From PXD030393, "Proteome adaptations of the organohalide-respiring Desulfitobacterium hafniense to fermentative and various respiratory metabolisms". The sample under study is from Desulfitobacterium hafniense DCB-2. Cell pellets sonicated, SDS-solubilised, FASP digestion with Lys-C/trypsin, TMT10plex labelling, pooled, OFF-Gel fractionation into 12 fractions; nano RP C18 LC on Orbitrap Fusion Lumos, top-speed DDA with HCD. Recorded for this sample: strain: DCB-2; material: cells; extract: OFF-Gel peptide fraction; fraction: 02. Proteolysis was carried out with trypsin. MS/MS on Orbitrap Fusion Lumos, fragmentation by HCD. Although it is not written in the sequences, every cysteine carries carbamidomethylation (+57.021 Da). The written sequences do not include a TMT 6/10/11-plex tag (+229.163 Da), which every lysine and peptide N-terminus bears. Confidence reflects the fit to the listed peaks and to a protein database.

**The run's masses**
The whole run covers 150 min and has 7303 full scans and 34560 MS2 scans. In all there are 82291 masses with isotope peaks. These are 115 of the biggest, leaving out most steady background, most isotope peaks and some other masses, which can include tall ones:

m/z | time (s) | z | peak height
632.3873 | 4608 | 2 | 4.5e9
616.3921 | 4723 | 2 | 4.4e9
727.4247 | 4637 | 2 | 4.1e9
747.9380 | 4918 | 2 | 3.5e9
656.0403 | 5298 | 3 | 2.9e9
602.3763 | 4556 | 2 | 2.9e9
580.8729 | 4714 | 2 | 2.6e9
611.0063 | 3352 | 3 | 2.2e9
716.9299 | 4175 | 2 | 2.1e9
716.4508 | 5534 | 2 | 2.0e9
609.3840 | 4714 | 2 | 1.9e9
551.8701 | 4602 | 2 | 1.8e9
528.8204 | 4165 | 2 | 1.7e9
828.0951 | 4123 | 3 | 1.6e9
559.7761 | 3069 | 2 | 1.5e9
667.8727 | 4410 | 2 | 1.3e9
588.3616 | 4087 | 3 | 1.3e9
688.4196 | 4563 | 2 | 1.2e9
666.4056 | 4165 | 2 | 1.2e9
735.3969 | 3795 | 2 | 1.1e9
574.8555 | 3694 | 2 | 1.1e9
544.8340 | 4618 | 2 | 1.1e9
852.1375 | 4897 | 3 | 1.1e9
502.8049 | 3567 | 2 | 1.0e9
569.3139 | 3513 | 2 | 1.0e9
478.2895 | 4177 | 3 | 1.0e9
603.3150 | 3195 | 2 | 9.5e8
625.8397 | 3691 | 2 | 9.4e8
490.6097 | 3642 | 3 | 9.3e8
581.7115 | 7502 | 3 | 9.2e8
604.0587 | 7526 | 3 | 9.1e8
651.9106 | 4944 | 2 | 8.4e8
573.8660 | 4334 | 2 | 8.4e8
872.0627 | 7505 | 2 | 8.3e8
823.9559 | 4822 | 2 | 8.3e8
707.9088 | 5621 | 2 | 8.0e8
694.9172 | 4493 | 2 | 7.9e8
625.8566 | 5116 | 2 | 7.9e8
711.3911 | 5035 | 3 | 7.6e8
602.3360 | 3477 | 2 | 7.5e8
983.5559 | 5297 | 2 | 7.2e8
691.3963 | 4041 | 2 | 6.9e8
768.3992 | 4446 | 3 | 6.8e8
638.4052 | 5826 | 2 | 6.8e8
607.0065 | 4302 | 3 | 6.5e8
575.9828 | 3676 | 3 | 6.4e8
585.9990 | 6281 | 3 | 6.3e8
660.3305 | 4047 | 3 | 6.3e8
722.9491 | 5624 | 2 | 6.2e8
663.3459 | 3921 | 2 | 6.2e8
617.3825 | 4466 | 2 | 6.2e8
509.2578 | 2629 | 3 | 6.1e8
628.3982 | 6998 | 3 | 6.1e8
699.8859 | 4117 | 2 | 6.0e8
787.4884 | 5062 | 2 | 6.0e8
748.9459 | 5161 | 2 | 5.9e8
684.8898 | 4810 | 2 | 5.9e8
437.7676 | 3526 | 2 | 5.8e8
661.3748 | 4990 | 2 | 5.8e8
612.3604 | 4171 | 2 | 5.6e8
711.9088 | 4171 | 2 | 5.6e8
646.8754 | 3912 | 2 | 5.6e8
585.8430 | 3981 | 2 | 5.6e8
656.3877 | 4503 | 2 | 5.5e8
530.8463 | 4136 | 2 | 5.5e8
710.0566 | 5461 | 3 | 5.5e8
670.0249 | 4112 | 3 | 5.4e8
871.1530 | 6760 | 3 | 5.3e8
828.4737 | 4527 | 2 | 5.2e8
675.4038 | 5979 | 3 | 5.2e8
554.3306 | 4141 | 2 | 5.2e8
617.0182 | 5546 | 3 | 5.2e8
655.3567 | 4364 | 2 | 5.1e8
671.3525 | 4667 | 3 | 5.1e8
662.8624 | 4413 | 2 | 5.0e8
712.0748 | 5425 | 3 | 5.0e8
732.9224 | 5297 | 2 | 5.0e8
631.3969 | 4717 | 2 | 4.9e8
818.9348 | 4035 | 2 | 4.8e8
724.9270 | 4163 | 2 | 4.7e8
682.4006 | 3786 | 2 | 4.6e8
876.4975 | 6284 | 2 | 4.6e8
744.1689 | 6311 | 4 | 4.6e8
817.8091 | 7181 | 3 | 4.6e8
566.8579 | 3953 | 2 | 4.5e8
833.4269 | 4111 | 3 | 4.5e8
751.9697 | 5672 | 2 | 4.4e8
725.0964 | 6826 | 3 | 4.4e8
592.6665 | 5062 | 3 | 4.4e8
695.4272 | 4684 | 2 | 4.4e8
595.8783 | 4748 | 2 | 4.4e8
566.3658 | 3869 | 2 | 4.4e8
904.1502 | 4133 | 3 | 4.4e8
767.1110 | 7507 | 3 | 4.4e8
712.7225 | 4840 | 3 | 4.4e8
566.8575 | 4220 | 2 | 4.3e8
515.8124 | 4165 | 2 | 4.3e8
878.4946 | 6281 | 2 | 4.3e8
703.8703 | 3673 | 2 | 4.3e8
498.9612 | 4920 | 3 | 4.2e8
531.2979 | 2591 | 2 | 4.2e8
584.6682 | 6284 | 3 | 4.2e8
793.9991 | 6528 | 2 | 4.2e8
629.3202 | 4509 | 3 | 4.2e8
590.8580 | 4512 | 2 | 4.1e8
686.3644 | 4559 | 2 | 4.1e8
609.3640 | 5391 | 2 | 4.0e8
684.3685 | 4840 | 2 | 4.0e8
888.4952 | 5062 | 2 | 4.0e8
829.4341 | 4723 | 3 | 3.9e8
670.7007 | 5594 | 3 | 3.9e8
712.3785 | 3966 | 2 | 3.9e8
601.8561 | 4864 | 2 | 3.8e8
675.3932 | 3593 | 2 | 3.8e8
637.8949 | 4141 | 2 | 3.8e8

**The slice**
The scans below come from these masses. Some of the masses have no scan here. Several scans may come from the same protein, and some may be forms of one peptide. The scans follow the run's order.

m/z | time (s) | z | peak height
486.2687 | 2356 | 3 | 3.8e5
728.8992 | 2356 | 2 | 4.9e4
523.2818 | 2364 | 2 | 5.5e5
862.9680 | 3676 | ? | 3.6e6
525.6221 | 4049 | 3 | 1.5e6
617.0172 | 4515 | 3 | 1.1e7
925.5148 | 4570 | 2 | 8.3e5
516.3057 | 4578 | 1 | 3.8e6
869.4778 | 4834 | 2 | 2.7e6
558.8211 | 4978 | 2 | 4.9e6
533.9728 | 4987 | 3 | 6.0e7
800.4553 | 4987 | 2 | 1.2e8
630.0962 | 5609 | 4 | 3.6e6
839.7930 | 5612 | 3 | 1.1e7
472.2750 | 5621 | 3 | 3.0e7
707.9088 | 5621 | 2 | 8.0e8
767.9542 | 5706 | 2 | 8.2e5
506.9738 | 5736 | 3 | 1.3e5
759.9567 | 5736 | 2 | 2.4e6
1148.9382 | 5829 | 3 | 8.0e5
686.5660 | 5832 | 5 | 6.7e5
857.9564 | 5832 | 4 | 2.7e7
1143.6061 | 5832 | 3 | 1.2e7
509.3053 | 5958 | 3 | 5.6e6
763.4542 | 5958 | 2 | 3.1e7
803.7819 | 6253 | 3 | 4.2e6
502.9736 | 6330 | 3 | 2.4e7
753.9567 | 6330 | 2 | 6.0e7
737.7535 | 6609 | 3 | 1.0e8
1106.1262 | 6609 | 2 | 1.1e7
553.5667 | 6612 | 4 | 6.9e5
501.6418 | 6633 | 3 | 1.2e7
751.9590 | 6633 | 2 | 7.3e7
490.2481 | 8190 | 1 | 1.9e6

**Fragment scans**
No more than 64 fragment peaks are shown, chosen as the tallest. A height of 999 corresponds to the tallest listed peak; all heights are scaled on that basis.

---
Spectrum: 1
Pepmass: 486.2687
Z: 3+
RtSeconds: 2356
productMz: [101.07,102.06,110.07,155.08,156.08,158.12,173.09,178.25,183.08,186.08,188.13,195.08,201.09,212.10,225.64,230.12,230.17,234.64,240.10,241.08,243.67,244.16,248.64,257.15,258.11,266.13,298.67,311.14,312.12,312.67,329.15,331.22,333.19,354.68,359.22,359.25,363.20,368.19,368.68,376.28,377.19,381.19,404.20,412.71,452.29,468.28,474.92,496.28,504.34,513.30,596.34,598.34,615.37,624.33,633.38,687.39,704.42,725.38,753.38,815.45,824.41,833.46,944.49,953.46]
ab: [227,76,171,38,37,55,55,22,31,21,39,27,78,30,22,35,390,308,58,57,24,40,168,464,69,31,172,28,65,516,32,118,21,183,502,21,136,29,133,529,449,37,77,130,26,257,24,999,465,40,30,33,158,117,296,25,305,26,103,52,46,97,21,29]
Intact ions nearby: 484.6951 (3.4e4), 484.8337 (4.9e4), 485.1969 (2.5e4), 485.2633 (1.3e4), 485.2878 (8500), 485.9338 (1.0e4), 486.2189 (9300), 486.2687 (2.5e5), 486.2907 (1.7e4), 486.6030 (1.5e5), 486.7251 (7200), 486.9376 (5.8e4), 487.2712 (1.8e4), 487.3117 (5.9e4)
Sequence: EHQEAEQK
Conf.: 0.99
From: Pseudouridine synthase (Dhaf_4022, B8FT16)
Explained peaks: 101.07 imm(Q); 102.06 imm(E); 110.07 imm(H); 173.09 int(EA-CO); 183.08 int(EA-H2O); 201.09 int(EA); 230.12 int(QE-CO); 230.17 intact tag; 240.10 int(QE-H2O); 244.16 y2-NH3++; 248.64 b2++; 258.11 int(QE); 266.13 int(HQ); 311.14 int(QEA-H2O); 312.67 b3++; 329.15 int(QEA); 331.22 a1; 359.22 b1; 359.25 y1-NH3; 368.19 b4-H2O++; 368.68 b4-NH3++; 376.28 y1; 377.19 b4++; 404.20 b5-NH3++; 412.71 b5++; 468.28 a2; 496.28 b2; 504.34 y2; 596.34 a3; 615.37 y3-H2O; 624.33 b3; 633.38 y3; 687.39 y4-NH3; 704.42 y4; 725.38 a4; 753.38 b4; 815.45 y5-H2O; 824.41 b5; 833.46 y5; 944.49 y6-NH3; 953.46 b6

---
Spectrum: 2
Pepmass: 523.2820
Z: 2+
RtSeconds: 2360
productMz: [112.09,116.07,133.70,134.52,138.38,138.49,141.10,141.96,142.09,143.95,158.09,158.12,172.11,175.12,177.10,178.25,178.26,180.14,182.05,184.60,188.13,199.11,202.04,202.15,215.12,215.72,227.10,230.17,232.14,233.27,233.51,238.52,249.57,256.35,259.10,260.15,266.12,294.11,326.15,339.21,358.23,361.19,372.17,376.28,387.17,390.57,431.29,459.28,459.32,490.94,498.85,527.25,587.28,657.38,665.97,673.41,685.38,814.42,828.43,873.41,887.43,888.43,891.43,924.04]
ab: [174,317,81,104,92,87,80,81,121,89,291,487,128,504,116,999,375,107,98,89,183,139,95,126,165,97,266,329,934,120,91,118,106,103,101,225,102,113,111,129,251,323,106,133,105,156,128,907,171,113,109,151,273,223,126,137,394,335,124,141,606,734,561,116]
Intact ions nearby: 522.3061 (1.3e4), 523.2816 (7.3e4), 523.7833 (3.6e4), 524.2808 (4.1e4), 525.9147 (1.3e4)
Sequence: GATPEEGR
Conf.: 0.95
From: NMT1/THI5 like domain protein (Dhaf_2659, B8FW73)
Explained peaks: 112.09 imm(R-NH3); 158.09 y1-NH3; 175.12 y1; 215.12 y2-NH3; 230.17 intact tag; 232.14 y2; 358.23 b2; 361.19 y3; 431.29 a3; 459.28 b3; 587.28 y5; 657.38 a5; 685.38 b5; 814.42 b6

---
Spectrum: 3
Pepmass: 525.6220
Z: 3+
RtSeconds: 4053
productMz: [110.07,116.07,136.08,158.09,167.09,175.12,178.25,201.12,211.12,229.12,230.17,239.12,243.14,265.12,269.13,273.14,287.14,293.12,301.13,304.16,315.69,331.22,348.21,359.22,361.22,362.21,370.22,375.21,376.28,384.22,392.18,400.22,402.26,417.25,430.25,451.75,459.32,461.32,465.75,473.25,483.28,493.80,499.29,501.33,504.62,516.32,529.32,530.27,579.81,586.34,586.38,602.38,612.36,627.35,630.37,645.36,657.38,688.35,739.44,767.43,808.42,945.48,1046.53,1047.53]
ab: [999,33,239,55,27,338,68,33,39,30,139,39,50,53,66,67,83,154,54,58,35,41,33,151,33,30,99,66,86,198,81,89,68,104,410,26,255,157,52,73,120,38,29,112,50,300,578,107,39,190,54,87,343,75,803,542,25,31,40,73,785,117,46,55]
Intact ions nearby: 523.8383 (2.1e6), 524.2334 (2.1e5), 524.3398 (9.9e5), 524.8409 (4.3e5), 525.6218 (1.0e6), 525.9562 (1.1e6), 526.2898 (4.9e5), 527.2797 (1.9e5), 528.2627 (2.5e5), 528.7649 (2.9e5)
Sequence: EAVTHYEVLER
Conf.: 0.99
From: Pseudouridine synthase (Dhaf_4022, B8FT16)
Explained peaks: 110.07 imm(H); 136.08 imm(Y); 158.09 y1-NH3; 175.12 y1; 201.12 int(VT); 211.12 int(TH-CO); 229.12 int(EV); 230.17 intact tag; 239.12 int(TH); 243.14 int(LE); 265.12 int(YE-CO); 273.14 int(HY-CO); 287.14 y2-NH3; 293.12 int(YE); 301.13 int(HY); 304.16 y2; 331.22 a1; 359.22 b1; 375.21 b5-H2O++; 384.22 b5++; 392.18 int(YEV); 400.22 y3-NH3; 402.26 a2; 417.25 y3; 430.25 b2; 465.75 b6++; 473.25 y7++; 499.29 y4-NH3; 501.33 a3; 516.32 y4; 529.32 b3; 530.27 b7++; 579.81 b8++; 602.38 a4; 612.36 b4-H2O; 627.35 y5-H2O; 630.37 b4; 645.36 y5; 739.44 a5; 767.43 b5; 808.42 y6; 945.48 y7; 1046.53 y8; 1047.53 y8 isotope

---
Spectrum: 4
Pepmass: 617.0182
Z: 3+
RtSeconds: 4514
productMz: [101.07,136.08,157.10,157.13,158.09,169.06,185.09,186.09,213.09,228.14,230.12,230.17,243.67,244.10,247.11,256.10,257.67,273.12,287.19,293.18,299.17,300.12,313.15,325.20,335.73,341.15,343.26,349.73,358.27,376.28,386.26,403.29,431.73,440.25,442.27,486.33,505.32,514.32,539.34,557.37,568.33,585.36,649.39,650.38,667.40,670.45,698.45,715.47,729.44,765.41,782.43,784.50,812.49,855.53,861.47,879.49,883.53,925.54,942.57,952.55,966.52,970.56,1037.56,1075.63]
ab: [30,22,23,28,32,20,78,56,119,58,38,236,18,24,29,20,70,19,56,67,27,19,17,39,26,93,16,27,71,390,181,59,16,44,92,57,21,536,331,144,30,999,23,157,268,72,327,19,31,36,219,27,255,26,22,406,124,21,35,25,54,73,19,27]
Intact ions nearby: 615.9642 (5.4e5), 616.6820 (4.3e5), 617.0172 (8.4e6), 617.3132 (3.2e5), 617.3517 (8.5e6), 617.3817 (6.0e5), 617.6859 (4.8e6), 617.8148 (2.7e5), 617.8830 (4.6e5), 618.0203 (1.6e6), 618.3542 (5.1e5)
Sequence: GVQAINASPDQYK
Conf.: 0.99
From: NMT1/THI5 like domain protein (Dhaf_2659, B8FW73)
Explained peaks: 101.07 imm(Q); 136.08 imm(Y); 157.10 int(SP-CO); 158.09 int(NA-CO); 185.09 int(SP); 186.09 int(NA); 213.09 int(PD); 228.14 int(VQ); 230.17 intact tag; 244.10 int(DQ); 273.12 int(NAS); 287.19 b1; 299.17 int(VQA); 300.12 int(SPD); 341.15 int(PDQ); 358.27 a2; 376.28 y1; 386.26 b2; 431.73 y5-NH3++; 440.25 y5++; 486.33 a3; 514.32 b3; 539.34 y2; 557.37 a4; 568.33 b4-NH3; 585.36 b4; 649.39 y3-H2O; 650.38 y3-NH3; 667.40 y3; 670.45 a5; 698.45 b5; 765.41 y4-NH3; 782.43 y4; 784.50 a6; 812.49 b6; 855.53 a7; 861.47 y5-H2O; 879.49 y5; 883.53 b7; 942.57 a8; 952.55 b8-H2O; 966.52 y6; 970.56 b8; 1037.56 y7

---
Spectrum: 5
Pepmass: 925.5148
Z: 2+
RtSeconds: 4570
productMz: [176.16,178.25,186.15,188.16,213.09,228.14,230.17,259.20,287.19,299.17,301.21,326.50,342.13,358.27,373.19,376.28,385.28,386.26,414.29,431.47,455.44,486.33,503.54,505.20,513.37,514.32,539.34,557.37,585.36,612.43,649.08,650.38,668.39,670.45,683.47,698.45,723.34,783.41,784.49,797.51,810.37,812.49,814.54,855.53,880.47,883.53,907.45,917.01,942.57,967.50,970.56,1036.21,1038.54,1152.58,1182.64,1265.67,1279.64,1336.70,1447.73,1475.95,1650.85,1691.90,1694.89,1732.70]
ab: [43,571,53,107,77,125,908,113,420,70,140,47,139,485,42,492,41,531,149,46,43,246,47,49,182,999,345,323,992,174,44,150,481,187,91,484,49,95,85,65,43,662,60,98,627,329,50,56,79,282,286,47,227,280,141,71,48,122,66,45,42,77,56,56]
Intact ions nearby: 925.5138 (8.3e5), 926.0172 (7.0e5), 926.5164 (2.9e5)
Compared with scan 4, the neutral mass is about 0.98 Da heavier. The peaks in common include that scan's b3, b4, b5, b6, b7, b8, y1 and y2. Shifted by that mass: that scan's y3 to 668.39, y4 to 783.41, y5 to 880.47, y6 to 967.50, y7 to 1038.54.
Sequence: GVQAINASPDQ(+0.98)YK
Conf.: 0.99
From: NMT1/THI5 like domain protein (Dhaf_2659, B8FW73)
Explained peaks: 213.09 int(PD); 228.14 int(VQ); 230.17 intact tag; 259.20 a1; 287.19 b1; 299.17 int(VQA); 342.13 int(PDQ(+0.98)); 358.27 a2; 376.28 y1; 386.26 b2; 486.33 a3; 505.20 int(PDQ(+0.98)Y); 514.32 b3; 539.34 y2; 557.37 a4; 585.36 b4; 650.38 y3-H2O; 668.39 y3; 670.45 a5; 698.45 b5; 783.41 y4; 784.49 a6; 812.49 b6; 855.53 a7; 880.47 y5; 883.53 b7; 917.01 precursor-NH3++; 942.57 a8; 967.50 y6; 970.56 b8; 1038.54 y7; 1152.58 y8; 1182.64 b10; 1265.67 y9; 1336.70 y10; 1447.73 y11-NH3

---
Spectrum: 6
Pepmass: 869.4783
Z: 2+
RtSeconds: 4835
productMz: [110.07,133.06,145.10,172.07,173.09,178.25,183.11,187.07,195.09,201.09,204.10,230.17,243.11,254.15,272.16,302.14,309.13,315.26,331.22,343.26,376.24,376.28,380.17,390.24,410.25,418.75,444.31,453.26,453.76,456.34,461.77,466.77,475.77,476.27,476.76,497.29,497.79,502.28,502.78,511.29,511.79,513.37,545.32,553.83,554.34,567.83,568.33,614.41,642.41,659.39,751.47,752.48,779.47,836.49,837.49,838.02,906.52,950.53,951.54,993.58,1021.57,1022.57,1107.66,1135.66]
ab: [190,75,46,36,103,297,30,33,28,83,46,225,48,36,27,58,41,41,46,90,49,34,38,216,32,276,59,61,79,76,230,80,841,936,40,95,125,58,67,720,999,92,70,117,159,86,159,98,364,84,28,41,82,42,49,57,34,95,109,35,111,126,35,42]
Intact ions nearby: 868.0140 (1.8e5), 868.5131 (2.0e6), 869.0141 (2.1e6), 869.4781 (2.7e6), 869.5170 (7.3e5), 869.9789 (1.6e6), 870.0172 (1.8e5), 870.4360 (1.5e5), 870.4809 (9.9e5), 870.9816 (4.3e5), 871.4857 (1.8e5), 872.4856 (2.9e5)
Sequence: LIGEHGNAIVTAEAN
Conf.: 0.99
From: Methylthioribose-1-phosphate isomerase (mtnA, B8FRM1)
Explained peaks: 110.07 imm(H); 133.06 y1; 187.07 y2-NH3; 204.10 y2; 230.17 intact tag; 243.11 int(GNA); 254.15 int(VTA-H2O); 272.16 int(VTA); 302.14 int(TAE); 309.13 int(HGN); 315.26 a1; 343.26 b1; 380.17 int(HGNA); 456.34 b2; 466.77 b7-H2O++; 475.77 b7++; 476.27 b7++ isotope; 502.28 b8-H2O++; 502.78 b8-H2O++ isotope; 511.29 b8++; 513.37 b3; 567.83 b9++; 614.41 a4; 642.41 b4; 751.47 a5; 779.47 b5; 836.49 b6; 950.53 b7; 951.54 b7 isotope; 993.58 a8; 1021.57 b8; 1022.57 b8 isotope

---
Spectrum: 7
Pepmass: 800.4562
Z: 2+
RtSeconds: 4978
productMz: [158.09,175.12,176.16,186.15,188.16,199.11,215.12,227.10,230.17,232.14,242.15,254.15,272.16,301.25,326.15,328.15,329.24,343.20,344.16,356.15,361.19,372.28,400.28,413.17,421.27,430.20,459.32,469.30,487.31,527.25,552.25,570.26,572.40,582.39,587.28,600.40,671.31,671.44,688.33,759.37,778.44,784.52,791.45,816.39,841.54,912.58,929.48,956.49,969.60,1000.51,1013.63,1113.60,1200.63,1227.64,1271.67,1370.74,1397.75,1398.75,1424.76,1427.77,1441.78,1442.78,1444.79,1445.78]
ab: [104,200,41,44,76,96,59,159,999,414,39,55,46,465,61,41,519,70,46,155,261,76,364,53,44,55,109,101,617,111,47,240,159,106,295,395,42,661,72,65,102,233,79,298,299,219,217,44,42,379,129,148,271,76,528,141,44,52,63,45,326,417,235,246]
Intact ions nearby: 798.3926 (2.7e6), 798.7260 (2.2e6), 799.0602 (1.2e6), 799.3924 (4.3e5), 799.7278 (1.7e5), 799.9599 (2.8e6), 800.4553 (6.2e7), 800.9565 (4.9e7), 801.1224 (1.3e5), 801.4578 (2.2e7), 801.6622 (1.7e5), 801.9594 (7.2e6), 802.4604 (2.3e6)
Compared with scan 2, the neutral mass is about 554.35 Da heavier. Recurring here: that scan's y1, y2, y3 and y5. Shifted by that mass: scan 2's b2 to 912.58 (b8 here), b3 to 1013.63 (b9 here).
Sequence: VASIALGATPEEGR
Conf.: 0.99
From: NMT1/THI5 like domain protein (Dhaf_2659, B8FW73)
Explained peaks: 158.09 y1-NH3; 175.12 y1; 199.11 int(TP); 215.12 y2-NH3; 227.10 int(PE); 230.17 intact tag; 232.14 y2; 242.15 int(ALG); 254.15 int(ASI-H2O); 272.16 int(ASI); 301.25 a1; 328.15 int(TPE); 329.24 b1; 343.20 int(ASIA); 344.16 y3-NH3; 356.15 int(PEE); 361.19 y3; 372.28 a2; 400.28 b2; 413.17 int(PEEG); 459.32 a3; 469.30 b3-H2O; 487.31 b3; 570.26 y5-NH3; 572.40 a4; 582.39 b4-H2O; 587.28 y5; 600.40 b4; 671.31 y6-NH3; 671.44 b5; 688.33 y6; 759.37 y7; 784.52 b6; 791.45 precursor-H2O++; 816.39 y8; 841.54 b7; 912.58 b8; 929.48 y9; 1000.51 y10; 1013.63 b9; 1113.60 y11; 1200.63 y12; 1271.67 y13

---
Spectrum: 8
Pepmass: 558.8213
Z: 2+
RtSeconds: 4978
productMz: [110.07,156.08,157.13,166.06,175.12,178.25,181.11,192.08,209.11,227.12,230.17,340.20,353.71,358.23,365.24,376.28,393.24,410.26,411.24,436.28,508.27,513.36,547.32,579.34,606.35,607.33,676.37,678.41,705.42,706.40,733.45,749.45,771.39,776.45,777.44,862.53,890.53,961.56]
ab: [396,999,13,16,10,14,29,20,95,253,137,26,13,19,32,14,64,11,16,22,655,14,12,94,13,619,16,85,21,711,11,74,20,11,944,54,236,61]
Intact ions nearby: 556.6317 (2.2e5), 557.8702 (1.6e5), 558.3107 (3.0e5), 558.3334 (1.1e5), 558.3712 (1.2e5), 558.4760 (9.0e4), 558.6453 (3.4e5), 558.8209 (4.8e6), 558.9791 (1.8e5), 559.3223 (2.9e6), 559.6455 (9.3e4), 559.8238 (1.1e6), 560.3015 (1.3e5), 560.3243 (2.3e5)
Sequence: YDVVALAH
Conf.: 0.99
From: Small ribosomal subunit protein uS9 (rpsI, B8FW05)
Explained peaks: 110.07 imm(H); 156.08 y1; 209.11 y2-H2O; 227.12 y2; 230.17 intact tag; 340.20 y3; 365.24 a1; 393.24 b1; 411.24 y4; 508.27 b2; 579.34 a3; 607.33 b3; 678.41 a4; 706.40 b4; 749.45 a5; 777.44 b5; 862.53 a6; 890.53 b6; 961.56 b7

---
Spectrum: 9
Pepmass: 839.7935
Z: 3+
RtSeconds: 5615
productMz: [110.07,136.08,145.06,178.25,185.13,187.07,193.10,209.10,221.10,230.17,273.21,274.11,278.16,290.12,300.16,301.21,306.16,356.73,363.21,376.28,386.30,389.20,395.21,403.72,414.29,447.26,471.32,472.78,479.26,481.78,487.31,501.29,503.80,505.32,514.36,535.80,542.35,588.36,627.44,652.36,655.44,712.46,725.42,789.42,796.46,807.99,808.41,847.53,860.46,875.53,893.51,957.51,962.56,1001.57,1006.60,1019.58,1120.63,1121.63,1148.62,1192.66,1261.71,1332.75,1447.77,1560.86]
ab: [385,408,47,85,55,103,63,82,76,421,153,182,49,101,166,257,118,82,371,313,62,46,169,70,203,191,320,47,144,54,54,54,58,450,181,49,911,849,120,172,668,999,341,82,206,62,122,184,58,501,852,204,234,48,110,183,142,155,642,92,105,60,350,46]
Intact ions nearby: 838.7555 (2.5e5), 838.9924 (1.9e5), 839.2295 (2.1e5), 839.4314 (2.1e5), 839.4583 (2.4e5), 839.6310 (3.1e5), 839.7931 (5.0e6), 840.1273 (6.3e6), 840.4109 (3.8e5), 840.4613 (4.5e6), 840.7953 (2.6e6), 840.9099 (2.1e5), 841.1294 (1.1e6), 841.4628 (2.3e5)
Sequence: ALGAIGYSGELADLPAHM(+15.99)EK
Conf.: 0.99
From: Methylthioribose-1-phosphate isomerase (mtnA, B8FRM1)
Explained peaks: 110.07 imm(H); 136.08 imm(Y); 145.06 int(SG); 185.13 int(AI); 187.07 int(GE); 209.10 int(AH); 230.17 intact tag; 273.21 a1; 274.11 int(SGE); 300.16 int(GEL); 301.21 b1; 306.16 int(PAH); 363.21 y4-CH4SO++; 376.28 y1; 386.30 a2; 395.21 y4++; 414.29 b2; 447.26 y6-CH4SO++; 471.32 b3; 479.26 y6++; 487.31 y2-H2O; 503.80 y7-CH4SO++; 505.32 y2; 514.36 a4; 535.80 y7++; 542.35 b4; 588.36 y3-CH4SO; 627.44 a5; 652.36 y3; 655.44 b5; 712.46 b6; 725.42 y4-CH4SO; 789.42 y4; 796.46 y5-CH4SO; 847.53 a7; 860.46 y5; 875.53 b7; 893.51 y6-CH4SO; 957.51 y6; 962.56 b8; 1001.57 b9-H2O; 1006.60 y7-CH4SO; 1019.58 b9; 1120.63 a10; 1121.63 y8-CH4SO; 1148.62 b10; 1192.66 y9-CH4SO; 1261.71 b11; 1332.75 b12; 1447.77 b13; 1560.86 b14

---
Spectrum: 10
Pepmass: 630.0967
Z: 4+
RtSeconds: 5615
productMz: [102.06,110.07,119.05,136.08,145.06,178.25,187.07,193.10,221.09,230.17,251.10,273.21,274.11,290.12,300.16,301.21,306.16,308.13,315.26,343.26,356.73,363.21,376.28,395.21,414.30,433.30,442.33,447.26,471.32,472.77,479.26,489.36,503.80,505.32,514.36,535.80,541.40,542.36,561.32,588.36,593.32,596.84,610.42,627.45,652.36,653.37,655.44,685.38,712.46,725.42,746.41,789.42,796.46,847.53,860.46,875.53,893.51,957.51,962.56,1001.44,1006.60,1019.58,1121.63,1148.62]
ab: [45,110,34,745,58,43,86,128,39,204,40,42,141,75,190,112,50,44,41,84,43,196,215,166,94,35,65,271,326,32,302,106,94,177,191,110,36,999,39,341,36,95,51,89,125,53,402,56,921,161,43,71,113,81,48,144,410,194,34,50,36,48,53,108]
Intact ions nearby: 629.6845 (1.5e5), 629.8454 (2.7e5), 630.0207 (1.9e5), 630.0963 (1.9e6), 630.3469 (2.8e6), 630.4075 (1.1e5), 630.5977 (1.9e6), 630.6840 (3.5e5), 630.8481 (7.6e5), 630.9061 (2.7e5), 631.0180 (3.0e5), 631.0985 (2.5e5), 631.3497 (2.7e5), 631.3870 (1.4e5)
Same neutral mass as scan 9, in a different charge state and at about the same time. The peaks in common include that scan's y2, y3, y4, y4++, y5, y6, y6++ and y7++.
Sequence: ALGAIGYSGELADLPAHM(+15.99)EK
Conf.: 0.99
From: Methylthioribose-1-phosphate isomerase (mtnA, B8FRM1)
Explained peaks: 102.06 imm(E); 110.07 imm(H); 136.08 imm(Y); 145.06 int(SG); 187.07 int(GE); 193.10 int(GY-CO); 221.09 int(GY); 230.17 intact tag; 251.10 int(YS); 273.21 a1; 274.11 int(SGE); 290.12 int(GYS-H2O); 300.16 int(GEL); 301.21 b1; 306.16 int(PAH); 308.13 int(GYS); 363.21 y4-CH4SO++; 376.28 y1; 395.21 y4++; 414.30 b2; 447.26 y6-CH4SO++; 471.32 b3; 479.26 y6++; 503.80 y7-CH4SO++; 505.32 y2; 514.36 a4; 535.80 y7++; 542.36 b4; 561.32 y8-CH4SO++; 588.36 y3-CH4SO; 593.32 y8++; 627.45 a5; 652.36 y3; 653.37 y10-CH4SO++; 655.44 b5; 685.38 y10++; 712.46 b6; 725.42 y4-CH4SO; 789.42 y4; 796.46 y5-CH4SO; 847.53 a7; 860.46 y5; 875.53 b7; 893.51 y6-CH4SO; 957.51 y6; 962.56 b8; 1006.60 y7-CH4SO; 1019.58 b9; 1121.63 y8-CH4SO; 1148.62 b10

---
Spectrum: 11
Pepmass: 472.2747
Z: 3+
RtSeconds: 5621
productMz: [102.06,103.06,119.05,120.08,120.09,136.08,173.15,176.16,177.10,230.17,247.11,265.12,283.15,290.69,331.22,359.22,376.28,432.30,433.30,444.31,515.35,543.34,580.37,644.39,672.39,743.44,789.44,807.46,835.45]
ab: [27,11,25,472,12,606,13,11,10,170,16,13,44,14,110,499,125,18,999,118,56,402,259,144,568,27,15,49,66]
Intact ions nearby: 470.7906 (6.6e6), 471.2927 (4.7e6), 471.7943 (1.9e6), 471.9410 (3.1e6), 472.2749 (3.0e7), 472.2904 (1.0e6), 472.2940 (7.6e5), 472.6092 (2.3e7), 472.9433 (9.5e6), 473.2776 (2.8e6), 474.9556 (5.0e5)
Sequence: ELAEYFGK
Conf.: 0.99
From: Small ribosomal subunit protein uS9 (rpsI, B8FW05)
Explained peaks: 102.06 imm(E); 120.08 imm(F); 136.08 imm(Y); 230.17 intact tag; 290.69 y3++; 331.22 a1; 359.22 b1; 376.28 y1; 433.30 y2; 444.31 a2; 515.35 a3; 543.34 b3; 580.37 y3; 644.39 a4; 672.39 b4; 743.44 y4; 807.46 a5; 835.45 b5

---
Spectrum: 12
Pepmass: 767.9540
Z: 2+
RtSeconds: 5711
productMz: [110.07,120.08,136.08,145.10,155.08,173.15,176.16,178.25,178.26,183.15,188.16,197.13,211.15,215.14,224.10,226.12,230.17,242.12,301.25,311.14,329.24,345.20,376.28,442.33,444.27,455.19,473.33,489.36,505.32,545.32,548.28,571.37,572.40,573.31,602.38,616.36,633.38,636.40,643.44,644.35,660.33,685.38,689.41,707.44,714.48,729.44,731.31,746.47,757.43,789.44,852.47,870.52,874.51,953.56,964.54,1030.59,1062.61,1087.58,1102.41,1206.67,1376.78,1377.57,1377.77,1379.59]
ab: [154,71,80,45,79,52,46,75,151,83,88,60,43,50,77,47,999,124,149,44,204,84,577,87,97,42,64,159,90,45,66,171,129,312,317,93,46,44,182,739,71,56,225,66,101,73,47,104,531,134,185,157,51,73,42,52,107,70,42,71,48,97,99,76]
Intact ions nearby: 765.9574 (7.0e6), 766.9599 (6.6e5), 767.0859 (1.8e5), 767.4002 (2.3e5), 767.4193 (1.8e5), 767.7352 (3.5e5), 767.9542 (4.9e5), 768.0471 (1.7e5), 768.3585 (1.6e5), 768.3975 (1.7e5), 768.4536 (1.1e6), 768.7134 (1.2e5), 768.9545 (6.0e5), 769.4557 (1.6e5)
Sequence: VLEW(+31.99)LQEK
Conf.: 0.90
From: NMT1/THI5 like domain protein (Dhaf_2659, B8FW73)
Explained peaks: 230.17 intact tag; 301.25 a1; 329.24 b1; 376.28 y1; 442.33 b2; 505.32 y2; 571.37 b3; 616.36 y3-NH3; 633.38 y3; 729.44 y4-NH3; 746.47 y4; 789.44 b4; 964.54 y5; 1030.59 b6; 1206.67 y7

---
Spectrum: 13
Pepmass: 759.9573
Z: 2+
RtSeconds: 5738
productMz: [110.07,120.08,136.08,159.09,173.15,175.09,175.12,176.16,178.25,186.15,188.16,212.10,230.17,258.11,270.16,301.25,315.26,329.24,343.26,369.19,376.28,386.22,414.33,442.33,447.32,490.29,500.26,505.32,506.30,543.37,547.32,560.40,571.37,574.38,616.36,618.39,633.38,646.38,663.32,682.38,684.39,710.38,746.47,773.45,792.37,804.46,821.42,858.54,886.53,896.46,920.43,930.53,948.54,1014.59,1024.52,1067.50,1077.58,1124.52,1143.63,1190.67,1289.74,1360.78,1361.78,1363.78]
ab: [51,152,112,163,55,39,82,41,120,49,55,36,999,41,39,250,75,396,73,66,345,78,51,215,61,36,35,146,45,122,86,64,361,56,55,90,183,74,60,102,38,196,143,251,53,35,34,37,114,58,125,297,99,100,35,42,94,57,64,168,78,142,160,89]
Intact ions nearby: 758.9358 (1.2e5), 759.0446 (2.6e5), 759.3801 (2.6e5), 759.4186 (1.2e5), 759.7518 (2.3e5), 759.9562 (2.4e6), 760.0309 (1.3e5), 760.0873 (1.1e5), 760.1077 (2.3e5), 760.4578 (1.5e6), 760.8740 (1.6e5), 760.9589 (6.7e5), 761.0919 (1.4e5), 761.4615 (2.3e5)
Relative to scan 12, this peptide measures about 15.99 Da lighter. The peaks in common include that scan's b1, b2, b3, y1, y2, y3 and y4. Moved by the same mass: that scan's b4 to 773.45, b6 to 1014.59, y5 to 948.54, y7 to 1190.67.
Sequence: VLEW(+15.99)LQEK
Conf.: 0.90
From: NMT1/THI5 like domain protein (Dhaf_2659, B8FW73)
Explained peaks: 159.09 imm(W); 230.17 intact tag; 258.11 int(QE); 301.25 a1; 329.24 b1; 376.28 y1; 414.33 a2; 442.33 b2; 505.32 y2; 543.37 a3; 571.37 b3; 616.36 y3-NH3; 633.38 y3; 746.47 y4; 773.45 b4; 858.54 a5; 886.53 b5; 930.53 y5-H2O; 948.54 y5; 1014.59 b6; 1077.58 y6; 1143.63 b7; 1190.67 y7

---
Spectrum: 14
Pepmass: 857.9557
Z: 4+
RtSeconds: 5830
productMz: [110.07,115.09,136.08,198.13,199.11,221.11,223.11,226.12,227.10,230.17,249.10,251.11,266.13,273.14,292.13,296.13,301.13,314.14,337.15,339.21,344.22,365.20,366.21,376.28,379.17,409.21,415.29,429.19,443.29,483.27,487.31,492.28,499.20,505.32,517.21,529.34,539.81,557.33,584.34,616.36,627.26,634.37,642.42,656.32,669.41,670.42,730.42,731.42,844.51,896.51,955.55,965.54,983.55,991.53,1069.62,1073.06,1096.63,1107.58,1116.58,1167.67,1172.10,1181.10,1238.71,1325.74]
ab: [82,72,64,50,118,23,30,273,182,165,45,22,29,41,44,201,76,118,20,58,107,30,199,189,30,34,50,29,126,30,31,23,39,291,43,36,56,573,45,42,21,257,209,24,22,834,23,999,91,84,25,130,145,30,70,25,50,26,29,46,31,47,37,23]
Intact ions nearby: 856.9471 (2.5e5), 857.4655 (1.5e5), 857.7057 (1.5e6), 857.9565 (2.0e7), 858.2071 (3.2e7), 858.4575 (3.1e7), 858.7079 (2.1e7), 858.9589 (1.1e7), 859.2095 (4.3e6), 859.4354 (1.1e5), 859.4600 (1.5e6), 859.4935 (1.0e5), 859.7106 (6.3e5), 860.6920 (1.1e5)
Sequence: NVNIPESIAASYQVQHYSEPQLPEEK
Conf.: 0.99
From: NMT1/THI5 like domain protein (Dhaf_2659, B8FW73)
Explained peaks: 110.07 imm(H); 136.08 imm(Y); 198.13 int(PQ-CO); 199.11 int(PE-CO); 223.11 int(SY-CO); 226.12 int(PQ); 227.10 int(PE); 230.17 intact tag; 251.11 int(SY); 266.13 int(QH); 273.14 int(HY-CO); 292.13 int(YQ); 296.13 int(PES-H2O); 301.13 int(HY); 314.14 int(PES); 339.21 int(PQL); 344.22 b1; 365.20 int(VQH); 366.21 y4++; 376.28 y1; 379.17 int(SYQ); 415.29 a2; 429.19 int(QHY); 443.29 b2; 487.31 y2-H2O; 505.32 y2; 517.21 int(HYSE); 529.34 a3; 557.33 b3; 616.36 y3-H2O; 634.37 y3; 642.42 a4; 670.42 b4; 731.42 y4; 844.51 y5; 896.51 b6; 955.55 y6-NH3; 965.54 b7-H2O; 983.55 b7; 1069.62 y7; 1096.63 b8; 1107.58 b18-NH3++; 1167.67 b9; 1172.10 b19-NH3++; 1238.71 b10; 1325.74 b11

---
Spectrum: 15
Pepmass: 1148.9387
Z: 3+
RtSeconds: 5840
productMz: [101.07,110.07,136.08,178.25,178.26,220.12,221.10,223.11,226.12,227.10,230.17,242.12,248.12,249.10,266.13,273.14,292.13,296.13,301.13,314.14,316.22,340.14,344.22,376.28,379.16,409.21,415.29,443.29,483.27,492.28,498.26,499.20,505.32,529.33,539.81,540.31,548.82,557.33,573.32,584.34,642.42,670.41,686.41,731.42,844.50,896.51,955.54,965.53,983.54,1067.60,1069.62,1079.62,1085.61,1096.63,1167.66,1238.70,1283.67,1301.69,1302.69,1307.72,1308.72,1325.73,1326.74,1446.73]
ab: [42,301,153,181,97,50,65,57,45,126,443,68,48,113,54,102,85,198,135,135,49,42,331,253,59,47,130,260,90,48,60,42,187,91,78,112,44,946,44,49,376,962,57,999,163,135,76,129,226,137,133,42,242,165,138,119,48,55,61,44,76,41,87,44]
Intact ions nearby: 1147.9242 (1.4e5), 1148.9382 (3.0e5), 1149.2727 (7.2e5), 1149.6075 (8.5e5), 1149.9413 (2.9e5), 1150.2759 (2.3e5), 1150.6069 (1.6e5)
Against scan 14, this peptide measures about 16.00 Da heavier. Recurring here: scan 14's b8, b9, b10, b11, y1, y2, y4 and y5. Moved by the same mass: that scan's y7 to 1085.61.
Sequence: NVNIPESIAASYQVQHYSEP(+15.99)QLPEEK
Conf.: 0.75
From: NMT1/THI5 like domain protein (Dhaf_2659, B8FW73), if the peptide is right
Explained peaks: 101.07 imm(Q); 110.07 imm(H); 136.08 imm(Y); 227.10 int(PE); 230.17 intact tag; 242.12 int(P(+15.99)Q); 266.13 int(QH); 273.14 int(HY-CO); 292.13 int(YQ); 296.13 int(PES-H2O); 301.13 int(HY); 314.14 int(PES); 316.22 a1; 344.22 b1; 376.28 y1; 379.16 int(SYQ); 415.29 a2; 443.29 b2; 498.26 int(PESIA); 505.32 y2; 529.33 a3; 557.33 b3; 642.42 a4; 670.41 b4; 731.42 y4; 844.50 y5; 896.51 b6; 955.54 y6-NH3; 965.53 b7-H2O; 983.54 b7; 1067.60 y7-H2O; 1085.61 y7; 1096.63 b8; 1167.66 b9; 1238.70 b10; 1283.67 y9-H2O; 1301.69 y9; 1302.69 y9 isotope; 1307.72 b11-H2O; 1325.73 b11

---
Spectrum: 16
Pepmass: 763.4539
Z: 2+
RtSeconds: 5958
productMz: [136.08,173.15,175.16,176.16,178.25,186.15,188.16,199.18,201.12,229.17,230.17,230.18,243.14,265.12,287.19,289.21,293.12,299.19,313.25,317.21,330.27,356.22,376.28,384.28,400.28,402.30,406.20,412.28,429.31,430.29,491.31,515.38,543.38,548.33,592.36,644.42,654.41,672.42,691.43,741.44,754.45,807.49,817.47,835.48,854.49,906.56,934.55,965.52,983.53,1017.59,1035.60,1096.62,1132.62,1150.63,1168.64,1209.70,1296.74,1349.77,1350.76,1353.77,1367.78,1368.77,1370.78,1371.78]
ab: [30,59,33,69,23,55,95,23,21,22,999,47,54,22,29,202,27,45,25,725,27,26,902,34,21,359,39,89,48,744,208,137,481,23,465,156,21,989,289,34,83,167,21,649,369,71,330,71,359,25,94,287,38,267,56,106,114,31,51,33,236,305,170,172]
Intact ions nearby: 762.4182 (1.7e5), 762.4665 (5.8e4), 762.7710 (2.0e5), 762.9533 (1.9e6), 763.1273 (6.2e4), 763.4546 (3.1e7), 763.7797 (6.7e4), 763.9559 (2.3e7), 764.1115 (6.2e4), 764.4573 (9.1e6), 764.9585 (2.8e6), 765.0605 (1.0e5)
Sequence: SIIEYVTDK
Conf.: 0.99
From: NMT1/THI5 like domain protein (Dhaf_2659, B8FW73)
Explained peaks: 136.08 imm(Y); 201.12 int(VT); 230.17 intact tag; 243.14 int(IE); 265.12 int(EY-CO); 289.21 a1; 293.12 int(EY); 317.21 b1; 356.22 int(IIE); 376.28 y1; 402.30 a2; 406.20 int(IEY); 412.28 b2-H2O; 430.29 b2; 491.31 y2; 515.38 a3; 543.38 b3; 592.36 y3; 644.42 a4; 654.41 b4-H2O; 672.42 b4; 691.43 y4; 754.45 precursor-H2O++; 807.49 a5; 817.47 b5-H2O; 835.48 b5; 854.49 y5; 906.56 a6; 934.55 b6; 965.52 y6-H2O; 983.53 y6; 1017.59 b7-H2O; 1035.60 b7; 1096.62 y7; 1132.62 b8-H2O; 1150.63 b8; 1209.70 y8

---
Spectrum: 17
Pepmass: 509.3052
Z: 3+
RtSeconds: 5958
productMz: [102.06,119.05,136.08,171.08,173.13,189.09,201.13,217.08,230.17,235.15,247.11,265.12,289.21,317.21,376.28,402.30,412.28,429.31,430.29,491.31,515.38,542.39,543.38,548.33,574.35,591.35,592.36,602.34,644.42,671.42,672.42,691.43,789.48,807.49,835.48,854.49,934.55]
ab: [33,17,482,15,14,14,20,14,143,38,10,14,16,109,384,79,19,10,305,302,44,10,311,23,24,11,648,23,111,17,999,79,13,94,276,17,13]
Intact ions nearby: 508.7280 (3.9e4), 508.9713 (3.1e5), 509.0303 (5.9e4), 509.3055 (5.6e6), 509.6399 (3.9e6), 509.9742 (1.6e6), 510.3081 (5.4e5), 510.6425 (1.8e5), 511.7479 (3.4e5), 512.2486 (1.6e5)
The same neutral mass as scan 16, in a different charge state and at about the same time. Shared peaks include scan 16's b4, b5, b6, y1, y2, y3, y4 and y5.
Sequence: SIIEYVTDK
Conf.: 0.99
From: NMT1/THI5 like domain protein (Dhaf_2659, B8FW73)
Explained peaks: 102.06 imm(E); 136.08 imm(Y); 173.13 int(VT-CO); 189.09 int(TD-CO); 201.13 int(VT); 217.08 int(TD); 230.17 intact tag; 289.21 a1; 317.21 b1; 376.28 y1; 402.30 a2; 412.28 b2-H2O; 430.29 b2; 491.31 y2; 515.38 a3; 543.38 b3; 574.35 y3-H2O; 592.36 y3; 644.42 a4; 672.42 b4; 691.43 y4; 807.49 a5; 835.48 b5; 854.49 y5; 934.55 b6

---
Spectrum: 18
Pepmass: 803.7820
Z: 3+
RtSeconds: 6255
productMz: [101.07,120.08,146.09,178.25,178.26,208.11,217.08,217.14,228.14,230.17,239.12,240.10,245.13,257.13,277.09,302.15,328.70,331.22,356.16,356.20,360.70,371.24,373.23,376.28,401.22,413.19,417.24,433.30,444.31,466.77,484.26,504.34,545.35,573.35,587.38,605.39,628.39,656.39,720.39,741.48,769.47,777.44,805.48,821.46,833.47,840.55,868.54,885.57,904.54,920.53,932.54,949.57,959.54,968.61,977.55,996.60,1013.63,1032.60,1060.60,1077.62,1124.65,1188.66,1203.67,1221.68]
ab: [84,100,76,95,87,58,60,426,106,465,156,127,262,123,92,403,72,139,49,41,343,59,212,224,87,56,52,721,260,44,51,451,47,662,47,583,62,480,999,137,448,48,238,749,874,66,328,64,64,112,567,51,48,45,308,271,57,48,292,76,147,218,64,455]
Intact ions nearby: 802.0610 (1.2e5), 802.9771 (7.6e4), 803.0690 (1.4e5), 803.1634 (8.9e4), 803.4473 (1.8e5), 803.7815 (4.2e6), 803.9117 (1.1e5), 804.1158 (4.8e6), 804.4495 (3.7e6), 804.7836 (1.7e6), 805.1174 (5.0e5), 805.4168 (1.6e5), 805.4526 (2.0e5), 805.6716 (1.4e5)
Sequence: TLEM(+15.99)IVQQPFGVTDTAGK
Conf.: 0.99
From: Small ribosomal subunit protein uS9 (rpsI, B8FW05)
Explained peaks: 101.07 imm(Q); 120.08 imm(F); 217.08 int(TD); 217.14 int(PF-CO); 228.14 int(VQ); 230.17 intact tag; 245.13 int(PF); 257.13 int(QQ); 277.09 int(EM(+15.99)); 302.15 int(PFG); 331.22 b1; 356.20 int(VQQ); 376.28 y1; 401.22 int(PFGV); 433.30 y2; 444.31 b2; 504.34 y3; 545.35 a3; 573.35 b3; 587.38 y4-H2O; 605.39 y4; 656.39 b4-CH4SO; 720.39 b4; 769.47 b5-CH4SO; 805.48 a5; 821.46 y6; 833.47 b5; 868.54 b6-CH4SO; 904.54 a6; 920.53 y7; 932.54 b6; 959.54 y8-H2O; 977.55 y8; 996.60 b7-CH4SO; 1032.60 a7; 1060.60 b7; 1188.66 b8; 1203.67 y10-H2O; 1221.68 y10

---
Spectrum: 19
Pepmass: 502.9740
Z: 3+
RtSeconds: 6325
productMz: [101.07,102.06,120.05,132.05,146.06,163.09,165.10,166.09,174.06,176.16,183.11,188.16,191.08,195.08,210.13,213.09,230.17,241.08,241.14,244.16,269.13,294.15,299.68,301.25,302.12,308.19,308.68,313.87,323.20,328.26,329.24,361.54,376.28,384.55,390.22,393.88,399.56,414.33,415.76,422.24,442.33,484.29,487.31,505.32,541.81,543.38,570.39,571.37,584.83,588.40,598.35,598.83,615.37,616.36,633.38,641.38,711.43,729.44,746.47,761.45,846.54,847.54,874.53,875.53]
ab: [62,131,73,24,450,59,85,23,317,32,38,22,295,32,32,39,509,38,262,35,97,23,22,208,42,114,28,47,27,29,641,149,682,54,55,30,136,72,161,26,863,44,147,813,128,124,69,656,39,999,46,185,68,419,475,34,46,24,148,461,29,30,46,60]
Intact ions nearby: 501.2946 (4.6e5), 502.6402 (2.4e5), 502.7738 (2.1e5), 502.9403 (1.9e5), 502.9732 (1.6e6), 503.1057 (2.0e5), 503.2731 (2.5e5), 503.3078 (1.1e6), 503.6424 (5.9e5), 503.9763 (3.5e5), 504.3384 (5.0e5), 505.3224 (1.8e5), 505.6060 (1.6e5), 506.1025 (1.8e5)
Compared with scan 13, the neutral mass is about 12.00 Da lighter. Recurring here: scan 13's b1, b2, b3, y1, y2, y3 and y4. Shifted by that mass: that scan's b4 to 761.45, b5 to 874.53.
Sequence: VLEW(+3.99)LQEK
Conf.: 0.90
From: NMT1/THI5 like domain protein (Dhaf_2659, B8FW73)
Explained peaks: 101.07 imm(Q); 102.06 imm(E); 230.17 intact tag; 244.16 y2-H2O++; 301.25 a1; 308.19 y3-H2O++; 308.68 y3-NH3++; 329.24 b1; 376.28 y1; 414.33 a2; 442.33 b2; 487.31 y2-H2O; 505.32 y2; 543.38 a3; 571.37 b3; 615.37 y3-H2O; 616.36 y3-NH3; 633.38 y3; 729.44 y4-NH3; 746.47 y4; 761.45 b4; 846.54 a5; 847.54 a5 isotope; 874.53 b5

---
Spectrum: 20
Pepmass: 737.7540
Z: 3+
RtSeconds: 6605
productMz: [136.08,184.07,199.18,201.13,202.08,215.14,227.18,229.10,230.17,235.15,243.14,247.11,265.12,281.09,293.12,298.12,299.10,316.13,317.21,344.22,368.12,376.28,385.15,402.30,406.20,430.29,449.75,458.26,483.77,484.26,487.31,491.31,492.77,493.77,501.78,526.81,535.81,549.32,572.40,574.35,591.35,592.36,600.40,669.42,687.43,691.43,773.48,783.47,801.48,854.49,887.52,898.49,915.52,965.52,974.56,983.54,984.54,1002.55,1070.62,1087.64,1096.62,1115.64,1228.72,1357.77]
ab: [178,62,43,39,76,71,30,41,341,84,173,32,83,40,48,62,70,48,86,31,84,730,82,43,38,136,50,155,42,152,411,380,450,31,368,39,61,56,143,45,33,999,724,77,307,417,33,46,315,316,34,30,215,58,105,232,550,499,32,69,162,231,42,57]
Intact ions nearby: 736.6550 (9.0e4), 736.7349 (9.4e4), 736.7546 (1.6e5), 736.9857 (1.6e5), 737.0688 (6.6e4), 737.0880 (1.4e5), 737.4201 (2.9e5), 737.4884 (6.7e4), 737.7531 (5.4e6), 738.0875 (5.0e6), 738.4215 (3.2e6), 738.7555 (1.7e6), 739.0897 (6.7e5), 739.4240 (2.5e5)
Compared with scan 17, this peptide measures about 685.35 Da heavier. Shared peaks include that scan's b1, b2, y1, y2, y3, y4 and y5. Moved by the same mass: that scan's b3 to 1228.72 (b10 here), b4 to 1357.77 (b11 here).
Sequence: SIGISNNSIIEYVTDK
Conf.: 0.99
From: NMT1/THI5 like domain protein (Dhaf_2659, B8FW73)
Explained peaks: 136.08 imm(Y); 184.07 int(SN-H2O); 199.18 int(II-CO); 201.13 int(IS); 202.08 int(SN); 215.14 int(IE-CO); 227.18 int(II); 229.10 int(NN); 230.17 intact tag; 243.14 int(IE); 265.12 int(EY-CO); 293.12 int(EY); 298.12 int(SNN-H2O); 316.13 int(SNN); 317.21 b1; 376.28 y1; 402.30 a2; 406.20 int(IEY); 430.29 b2; 487.31 b3; 491.31 y2; 572.40 a4; 574.35 y3-H2O; 592.36 y3; 600.40 b4; 669.42 b5-H2O; 687.43 b5; 691.43 y4; 773.48 a6; 783.47 b6-H2O; 801.48 b6; 854.49 y5; 887.52 a7; 898.49 b7-NH3; 915.52 b7; 965.52 y6-H2O; 974.56 a8; 983.54 y6; 984.54 b8-H2O; 1002.55 b8; 1087.64 a9; 1096.62 y7; 1115.64 b9; 1228.72 b10; 1357.77 b11

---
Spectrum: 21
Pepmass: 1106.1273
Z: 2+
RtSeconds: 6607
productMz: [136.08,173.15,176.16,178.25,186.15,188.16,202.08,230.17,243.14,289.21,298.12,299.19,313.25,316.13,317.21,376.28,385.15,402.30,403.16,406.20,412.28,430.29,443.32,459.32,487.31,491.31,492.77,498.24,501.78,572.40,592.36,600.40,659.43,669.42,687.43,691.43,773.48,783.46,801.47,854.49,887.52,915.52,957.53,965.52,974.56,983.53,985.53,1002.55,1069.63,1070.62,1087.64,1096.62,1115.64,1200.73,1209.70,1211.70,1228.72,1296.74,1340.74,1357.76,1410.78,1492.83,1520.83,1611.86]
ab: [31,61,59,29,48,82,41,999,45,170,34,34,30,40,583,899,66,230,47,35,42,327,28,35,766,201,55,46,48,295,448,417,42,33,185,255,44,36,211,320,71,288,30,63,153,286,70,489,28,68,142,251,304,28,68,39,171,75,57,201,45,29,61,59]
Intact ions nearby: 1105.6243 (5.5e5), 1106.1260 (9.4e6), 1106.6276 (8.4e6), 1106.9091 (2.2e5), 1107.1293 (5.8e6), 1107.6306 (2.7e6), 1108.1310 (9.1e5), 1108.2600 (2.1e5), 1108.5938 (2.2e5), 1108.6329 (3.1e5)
The same neutral mass as scan 20, at another charge and at about the same time. Shared peaks include that scan's b11, y1, y2, y3, y4, y5, y6 and y7.
Sequence: SIGISNNSIIEYVTDK
Conf.: 0.99
From: NMT1/THI5 like domain protein (Dhaf_2659, B8FW73)
Explained peaks: 136.08 imm(Y); 202.08 int(SN); 230.17 intact tag; 243.14 int(IE); 289.21 a1; 298.12 int(SNN-H2O); 316.13 int(SNN); 317.21 b1; 376.28 y1; 402.30 a2; 403.16 int(SNNS); 406.20 int(IEY); 412.28 b2-H2O; 430.29 b2; 459.32 a3; 487.31 b3; 491.31 y2; 572.40 a4; 592.36 y3; 600.40 b4; 659.43 a5; 669.42 b5-H2O; 687.43 b5; 691.43 y4; 773.48 a6; 783.46 b6-H2O; 801.47 b6; 854.49 y5; 887.52 a7; 915.52 b7; 965.52 y6-H2O; 974.56 a8; 983.53 y6; 985.53 b8-NH3; 1002.55 b8; 1087.64 a9; 1096.62 y7; 1115.64 b9; 1200.73 a10; 1209.70 y8; 1211.70 b10-NH3; 1228.72 b10; 1296.74 y9; 1340.74 b11-NH3; 1357.76 b11; 1410.78 y10; 1492.83 a12; 1520.83 b12; 1611.86 y12

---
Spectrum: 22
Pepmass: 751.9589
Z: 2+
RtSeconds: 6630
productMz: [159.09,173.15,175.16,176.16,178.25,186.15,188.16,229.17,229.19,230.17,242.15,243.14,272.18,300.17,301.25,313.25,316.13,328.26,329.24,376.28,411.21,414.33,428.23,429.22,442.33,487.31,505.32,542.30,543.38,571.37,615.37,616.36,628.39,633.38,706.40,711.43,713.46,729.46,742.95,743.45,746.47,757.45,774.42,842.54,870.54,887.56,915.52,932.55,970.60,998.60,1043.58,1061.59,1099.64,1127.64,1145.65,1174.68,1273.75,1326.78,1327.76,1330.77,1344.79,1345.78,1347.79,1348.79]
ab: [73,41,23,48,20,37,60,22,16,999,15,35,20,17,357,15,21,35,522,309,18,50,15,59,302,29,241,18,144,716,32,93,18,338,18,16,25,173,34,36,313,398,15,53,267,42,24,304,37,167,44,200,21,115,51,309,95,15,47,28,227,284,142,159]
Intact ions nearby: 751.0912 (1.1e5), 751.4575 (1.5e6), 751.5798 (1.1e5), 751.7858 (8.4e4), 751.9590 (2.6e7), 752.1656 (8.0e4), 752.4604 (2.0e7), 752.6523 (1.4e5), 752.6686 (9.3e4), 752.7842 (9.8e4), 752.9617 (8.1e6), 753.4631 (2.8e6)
Relative to scan 19, the neutral mass is about 4.00 Da lighter. Shared peaks include scan 19's b1, b2, b3, y1, y2, y3 and y4. Shifted by that mass: scan 19's b4 to 757.45, b5 to 870.54.
Sequence: VLEWLQEK
Conf.: 0.99
From: NMT1/THI5 like domain protein (Dhaf_2659, B8FW73)
Explained peaks: 159.09 imm(W); 230.17 intact tag; 242.15 int(LQ); 243.14 int(LE); 272.18 int(WL-CO); 300.17 int(WL); 301.25 a1; 316.13 int(EW); 329.24 b1; 376.28 y1; 411.21 int(LEW-H2O); 414.33 a2; 428.23 int(WLQ); 429.22 int(LEW); 442.33 b2; 487.31 y2-H2O; 505.32 y2; 542.30 int(LEWL); 543.38 a3; 571.37 b3; 615.37 y3-H2O; 616.36 y3-NH3; 633.38 y3; 729.46 a4; 742.95 precursor-H2O++; 743.45 precursor-NH3++; 746.47 y4; 757.45 b4; 842.54 a5; 870.54 b5; 915.52 y5-NH3; 932.55 y5; 970.60 a6; 998.60 b6; 1043.58 y6-H2O; 1061.59 y6; 1099.64 a7; 1127.64 b7; 1174.68 y7

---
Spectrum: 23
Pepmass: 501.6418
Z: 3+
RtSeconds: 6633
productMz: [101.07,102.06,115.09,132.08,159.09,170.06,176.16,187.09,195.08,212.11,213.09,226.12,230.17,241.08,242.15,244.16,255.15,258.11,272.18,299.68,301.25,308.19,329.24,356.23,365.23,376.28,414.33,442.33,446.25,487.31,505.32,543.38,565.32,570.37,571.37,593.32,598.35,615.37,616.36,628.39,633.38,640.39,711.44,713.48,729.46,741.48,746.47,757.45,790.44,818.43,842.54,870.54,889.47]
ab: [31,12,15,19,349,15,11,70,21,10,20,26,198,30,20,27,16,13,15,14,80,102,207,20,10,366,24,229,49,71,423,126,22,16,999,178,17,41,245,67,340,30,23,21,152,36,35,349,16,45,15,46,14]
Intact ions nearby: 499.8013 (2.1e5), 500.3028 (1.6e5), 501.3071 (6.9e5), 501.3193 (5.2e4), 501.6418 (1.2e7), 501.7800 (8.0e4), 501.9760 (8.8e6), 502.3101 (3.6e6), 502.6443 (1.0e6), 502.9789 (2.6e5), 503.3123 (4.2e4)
The same neutral mass as scan 22, at another charge and at about the same time. Recurring here: scan 22's b2, b3, b4, b5, y1, y2, y3 and y4.
Sequence: VLEWLQEK
Conf.: 0.99
From: NMT1/THI5 like domain protein (Dhaf_2659, B8FW73)
Explained peaks: 101.07 imm(Q); 102.06 imm(E); 159.09 imm(W); 230.17 intact tag; 242.15 int(LQ); 244.16 y2-H2O++; 258.11 int(QE); 301.25 a1; 308.19 y3-H2O++; 329.24 b1; 376.28 y1; 414.33 a2; 442.33 b2; 487.31 y2-H2O; 505.32 y2; 543.38 a3; 571.37 b3; 615.37 y3-H2O; 616.36 y3-NH3; 633.38 y3; 729.46 a4; 746.47 y4; 757.45 b4; 842.54 a5; 870.54 b5

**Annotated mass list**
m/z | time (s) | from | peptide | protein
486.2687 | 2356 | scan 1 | EHQEAEQK | Pseudouridine synthase (B8FT16)
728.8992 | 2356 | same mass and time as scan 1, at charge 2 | EHQEAEQK | Pseudouridine synthase (B8FT16)
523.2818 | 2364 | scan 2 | GATPEEGR | NMT1/THI5 like domain protein (B8FW73)
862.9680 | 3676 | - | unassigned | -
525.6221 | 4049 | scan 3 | EAVTHYEVLER | Pseudouridine synthase (B8FT16)
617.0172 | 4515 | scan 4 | GVQAINASPDQYK | NMT1/THI5 like domain protein (B8FW73)
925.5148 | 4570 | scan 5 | GVQAINASPDQ(+0.98)YK | NMT1/THI5 like domain protein (B8FW73)
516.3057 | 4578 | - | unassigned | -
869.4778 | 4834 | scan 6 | LIGEHGNAIVTAEAN | mtnA
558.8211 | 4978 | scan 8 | YDVVALAH | rpsI
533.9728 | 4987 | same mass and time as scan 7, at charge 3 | VASIALGATPEEGR | NMT1/THI5 like domain protein (B8FW73)
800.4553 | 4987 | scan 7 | VASIALGATPEEGR | NMT1/THI5 like domain protein (B8FW73)
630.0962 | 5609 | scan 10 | ALGAIGYSGELADLPAHM(+15.99)EK | mtnA
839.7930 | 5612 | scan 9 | ALGAIGYSGELADLPAHM(+15.99)EK | mtnA
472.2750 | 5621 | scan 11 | ELAEYFGK | rpsI
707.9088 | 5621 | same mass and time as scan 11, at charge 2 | ELAEYFGK | rpsI
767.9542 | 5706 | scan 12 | VLEW(+31.99)LQEK | NMT1/THI5 like domain protein (B8FW73)
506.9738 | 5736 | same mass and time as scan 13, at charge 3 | VLEW(+15.99)LQEK | NMT1/THI5 like domain protein (B8FW73)
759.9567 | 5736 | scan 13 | VLEW(+15.99)LQEK | NMT1/THI5 like domain protein (B8FW73)
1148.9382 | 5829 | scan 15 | NVNIPESIAASYQVQHYSEP(+15.99)QLPEEK (uncertain) | NMT1/THI5 like domain protein (B8FW73), if the peptide is right
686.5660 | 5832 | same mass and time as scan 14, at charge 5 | NVNIPESIAASYQVQHYSEPQLPEEK | NMT1/THI5 like domain protein (B8FW73)
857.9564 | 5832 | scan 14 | NVNIPESIAASYQVQHYSEPQLPEEK | NMT1/THI5 like domain protein (B8FW73)
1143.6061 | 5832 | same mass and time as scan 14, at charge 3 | NVNIPESIAASYQVQHYSEPQLPEEK | NMT1/THI5 like domain protein (B8FW73)
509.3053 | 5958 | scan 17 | SIIEYVTDK | NMT1/THI5 like domain protein (B8FW73)
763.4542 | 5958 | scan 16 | SIIEYVTDK | NMT1/THI5 like domain protein (B8FW73)
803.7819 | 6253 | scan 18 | TLEM(+15.99)IVQQPFGVTDTAGK | rpsI
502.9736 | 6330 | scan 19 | VLEW(+3.99)LQEK | NMT1/THI5 like domain protein (B8FW73)
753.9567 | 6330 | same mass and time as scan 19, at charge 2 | VLEW(+3.99)LQEK | NMT1/THI5 like domain protein (B8FW73)
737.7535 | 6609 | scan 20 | SIGISNNSIIEYVTDK | NMT1/THI5 like domain protein (B8FW73)
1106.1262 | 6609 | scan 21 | SIGISNNSIIEYVTDK | NMT1/THI5 like domain protein (B8FW73)
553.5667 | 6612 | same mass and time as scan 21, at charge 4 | SIGISNNSIIEYVTDK | NMT1/THI5 like domain protein (B8FW73)
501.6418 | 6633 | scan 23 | VLEWLQEK | NMT1/THI5 like domain protein (B8FW73)
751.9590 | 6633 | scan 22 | VLEWLQEK | NMT1/THI5 like domain protein (B8FW73)
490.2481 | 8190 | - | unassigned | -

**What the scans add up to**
- Scans 1 and 3: 2 peptides of Pseudouridine synthase (Dhaf_4022, B8FT16). These scans cover residues 27-34 and 235-245 of its 334 residues.
- Scans 2, 4, 5, 7, 12, 13, 14, 16, 17, 19, 20, 21, 22 and 23: 7 peptides of NMT1/THI5 like domain protein (Dhaf_2659, B8FW73). These scans cover residues 111-124, 145-160, 251-263, 269-294 and 299-306 of its 324 residues. Scan 15 may belong here too.
- Scans 6, 9 and 10: 2 peptides of Methylthioribose-1-phosphate isomerase (mtnA, B8FRM1). These scans cover residues 58-77 and 136-150 of its 345 residues.
- Scans 8, 11 and 18: 3 peptides of Small ribosomal subunit protein uS9 (rpsI, B8FW05). These scans cover residues 35-42 and 44-69 of its 131 residues.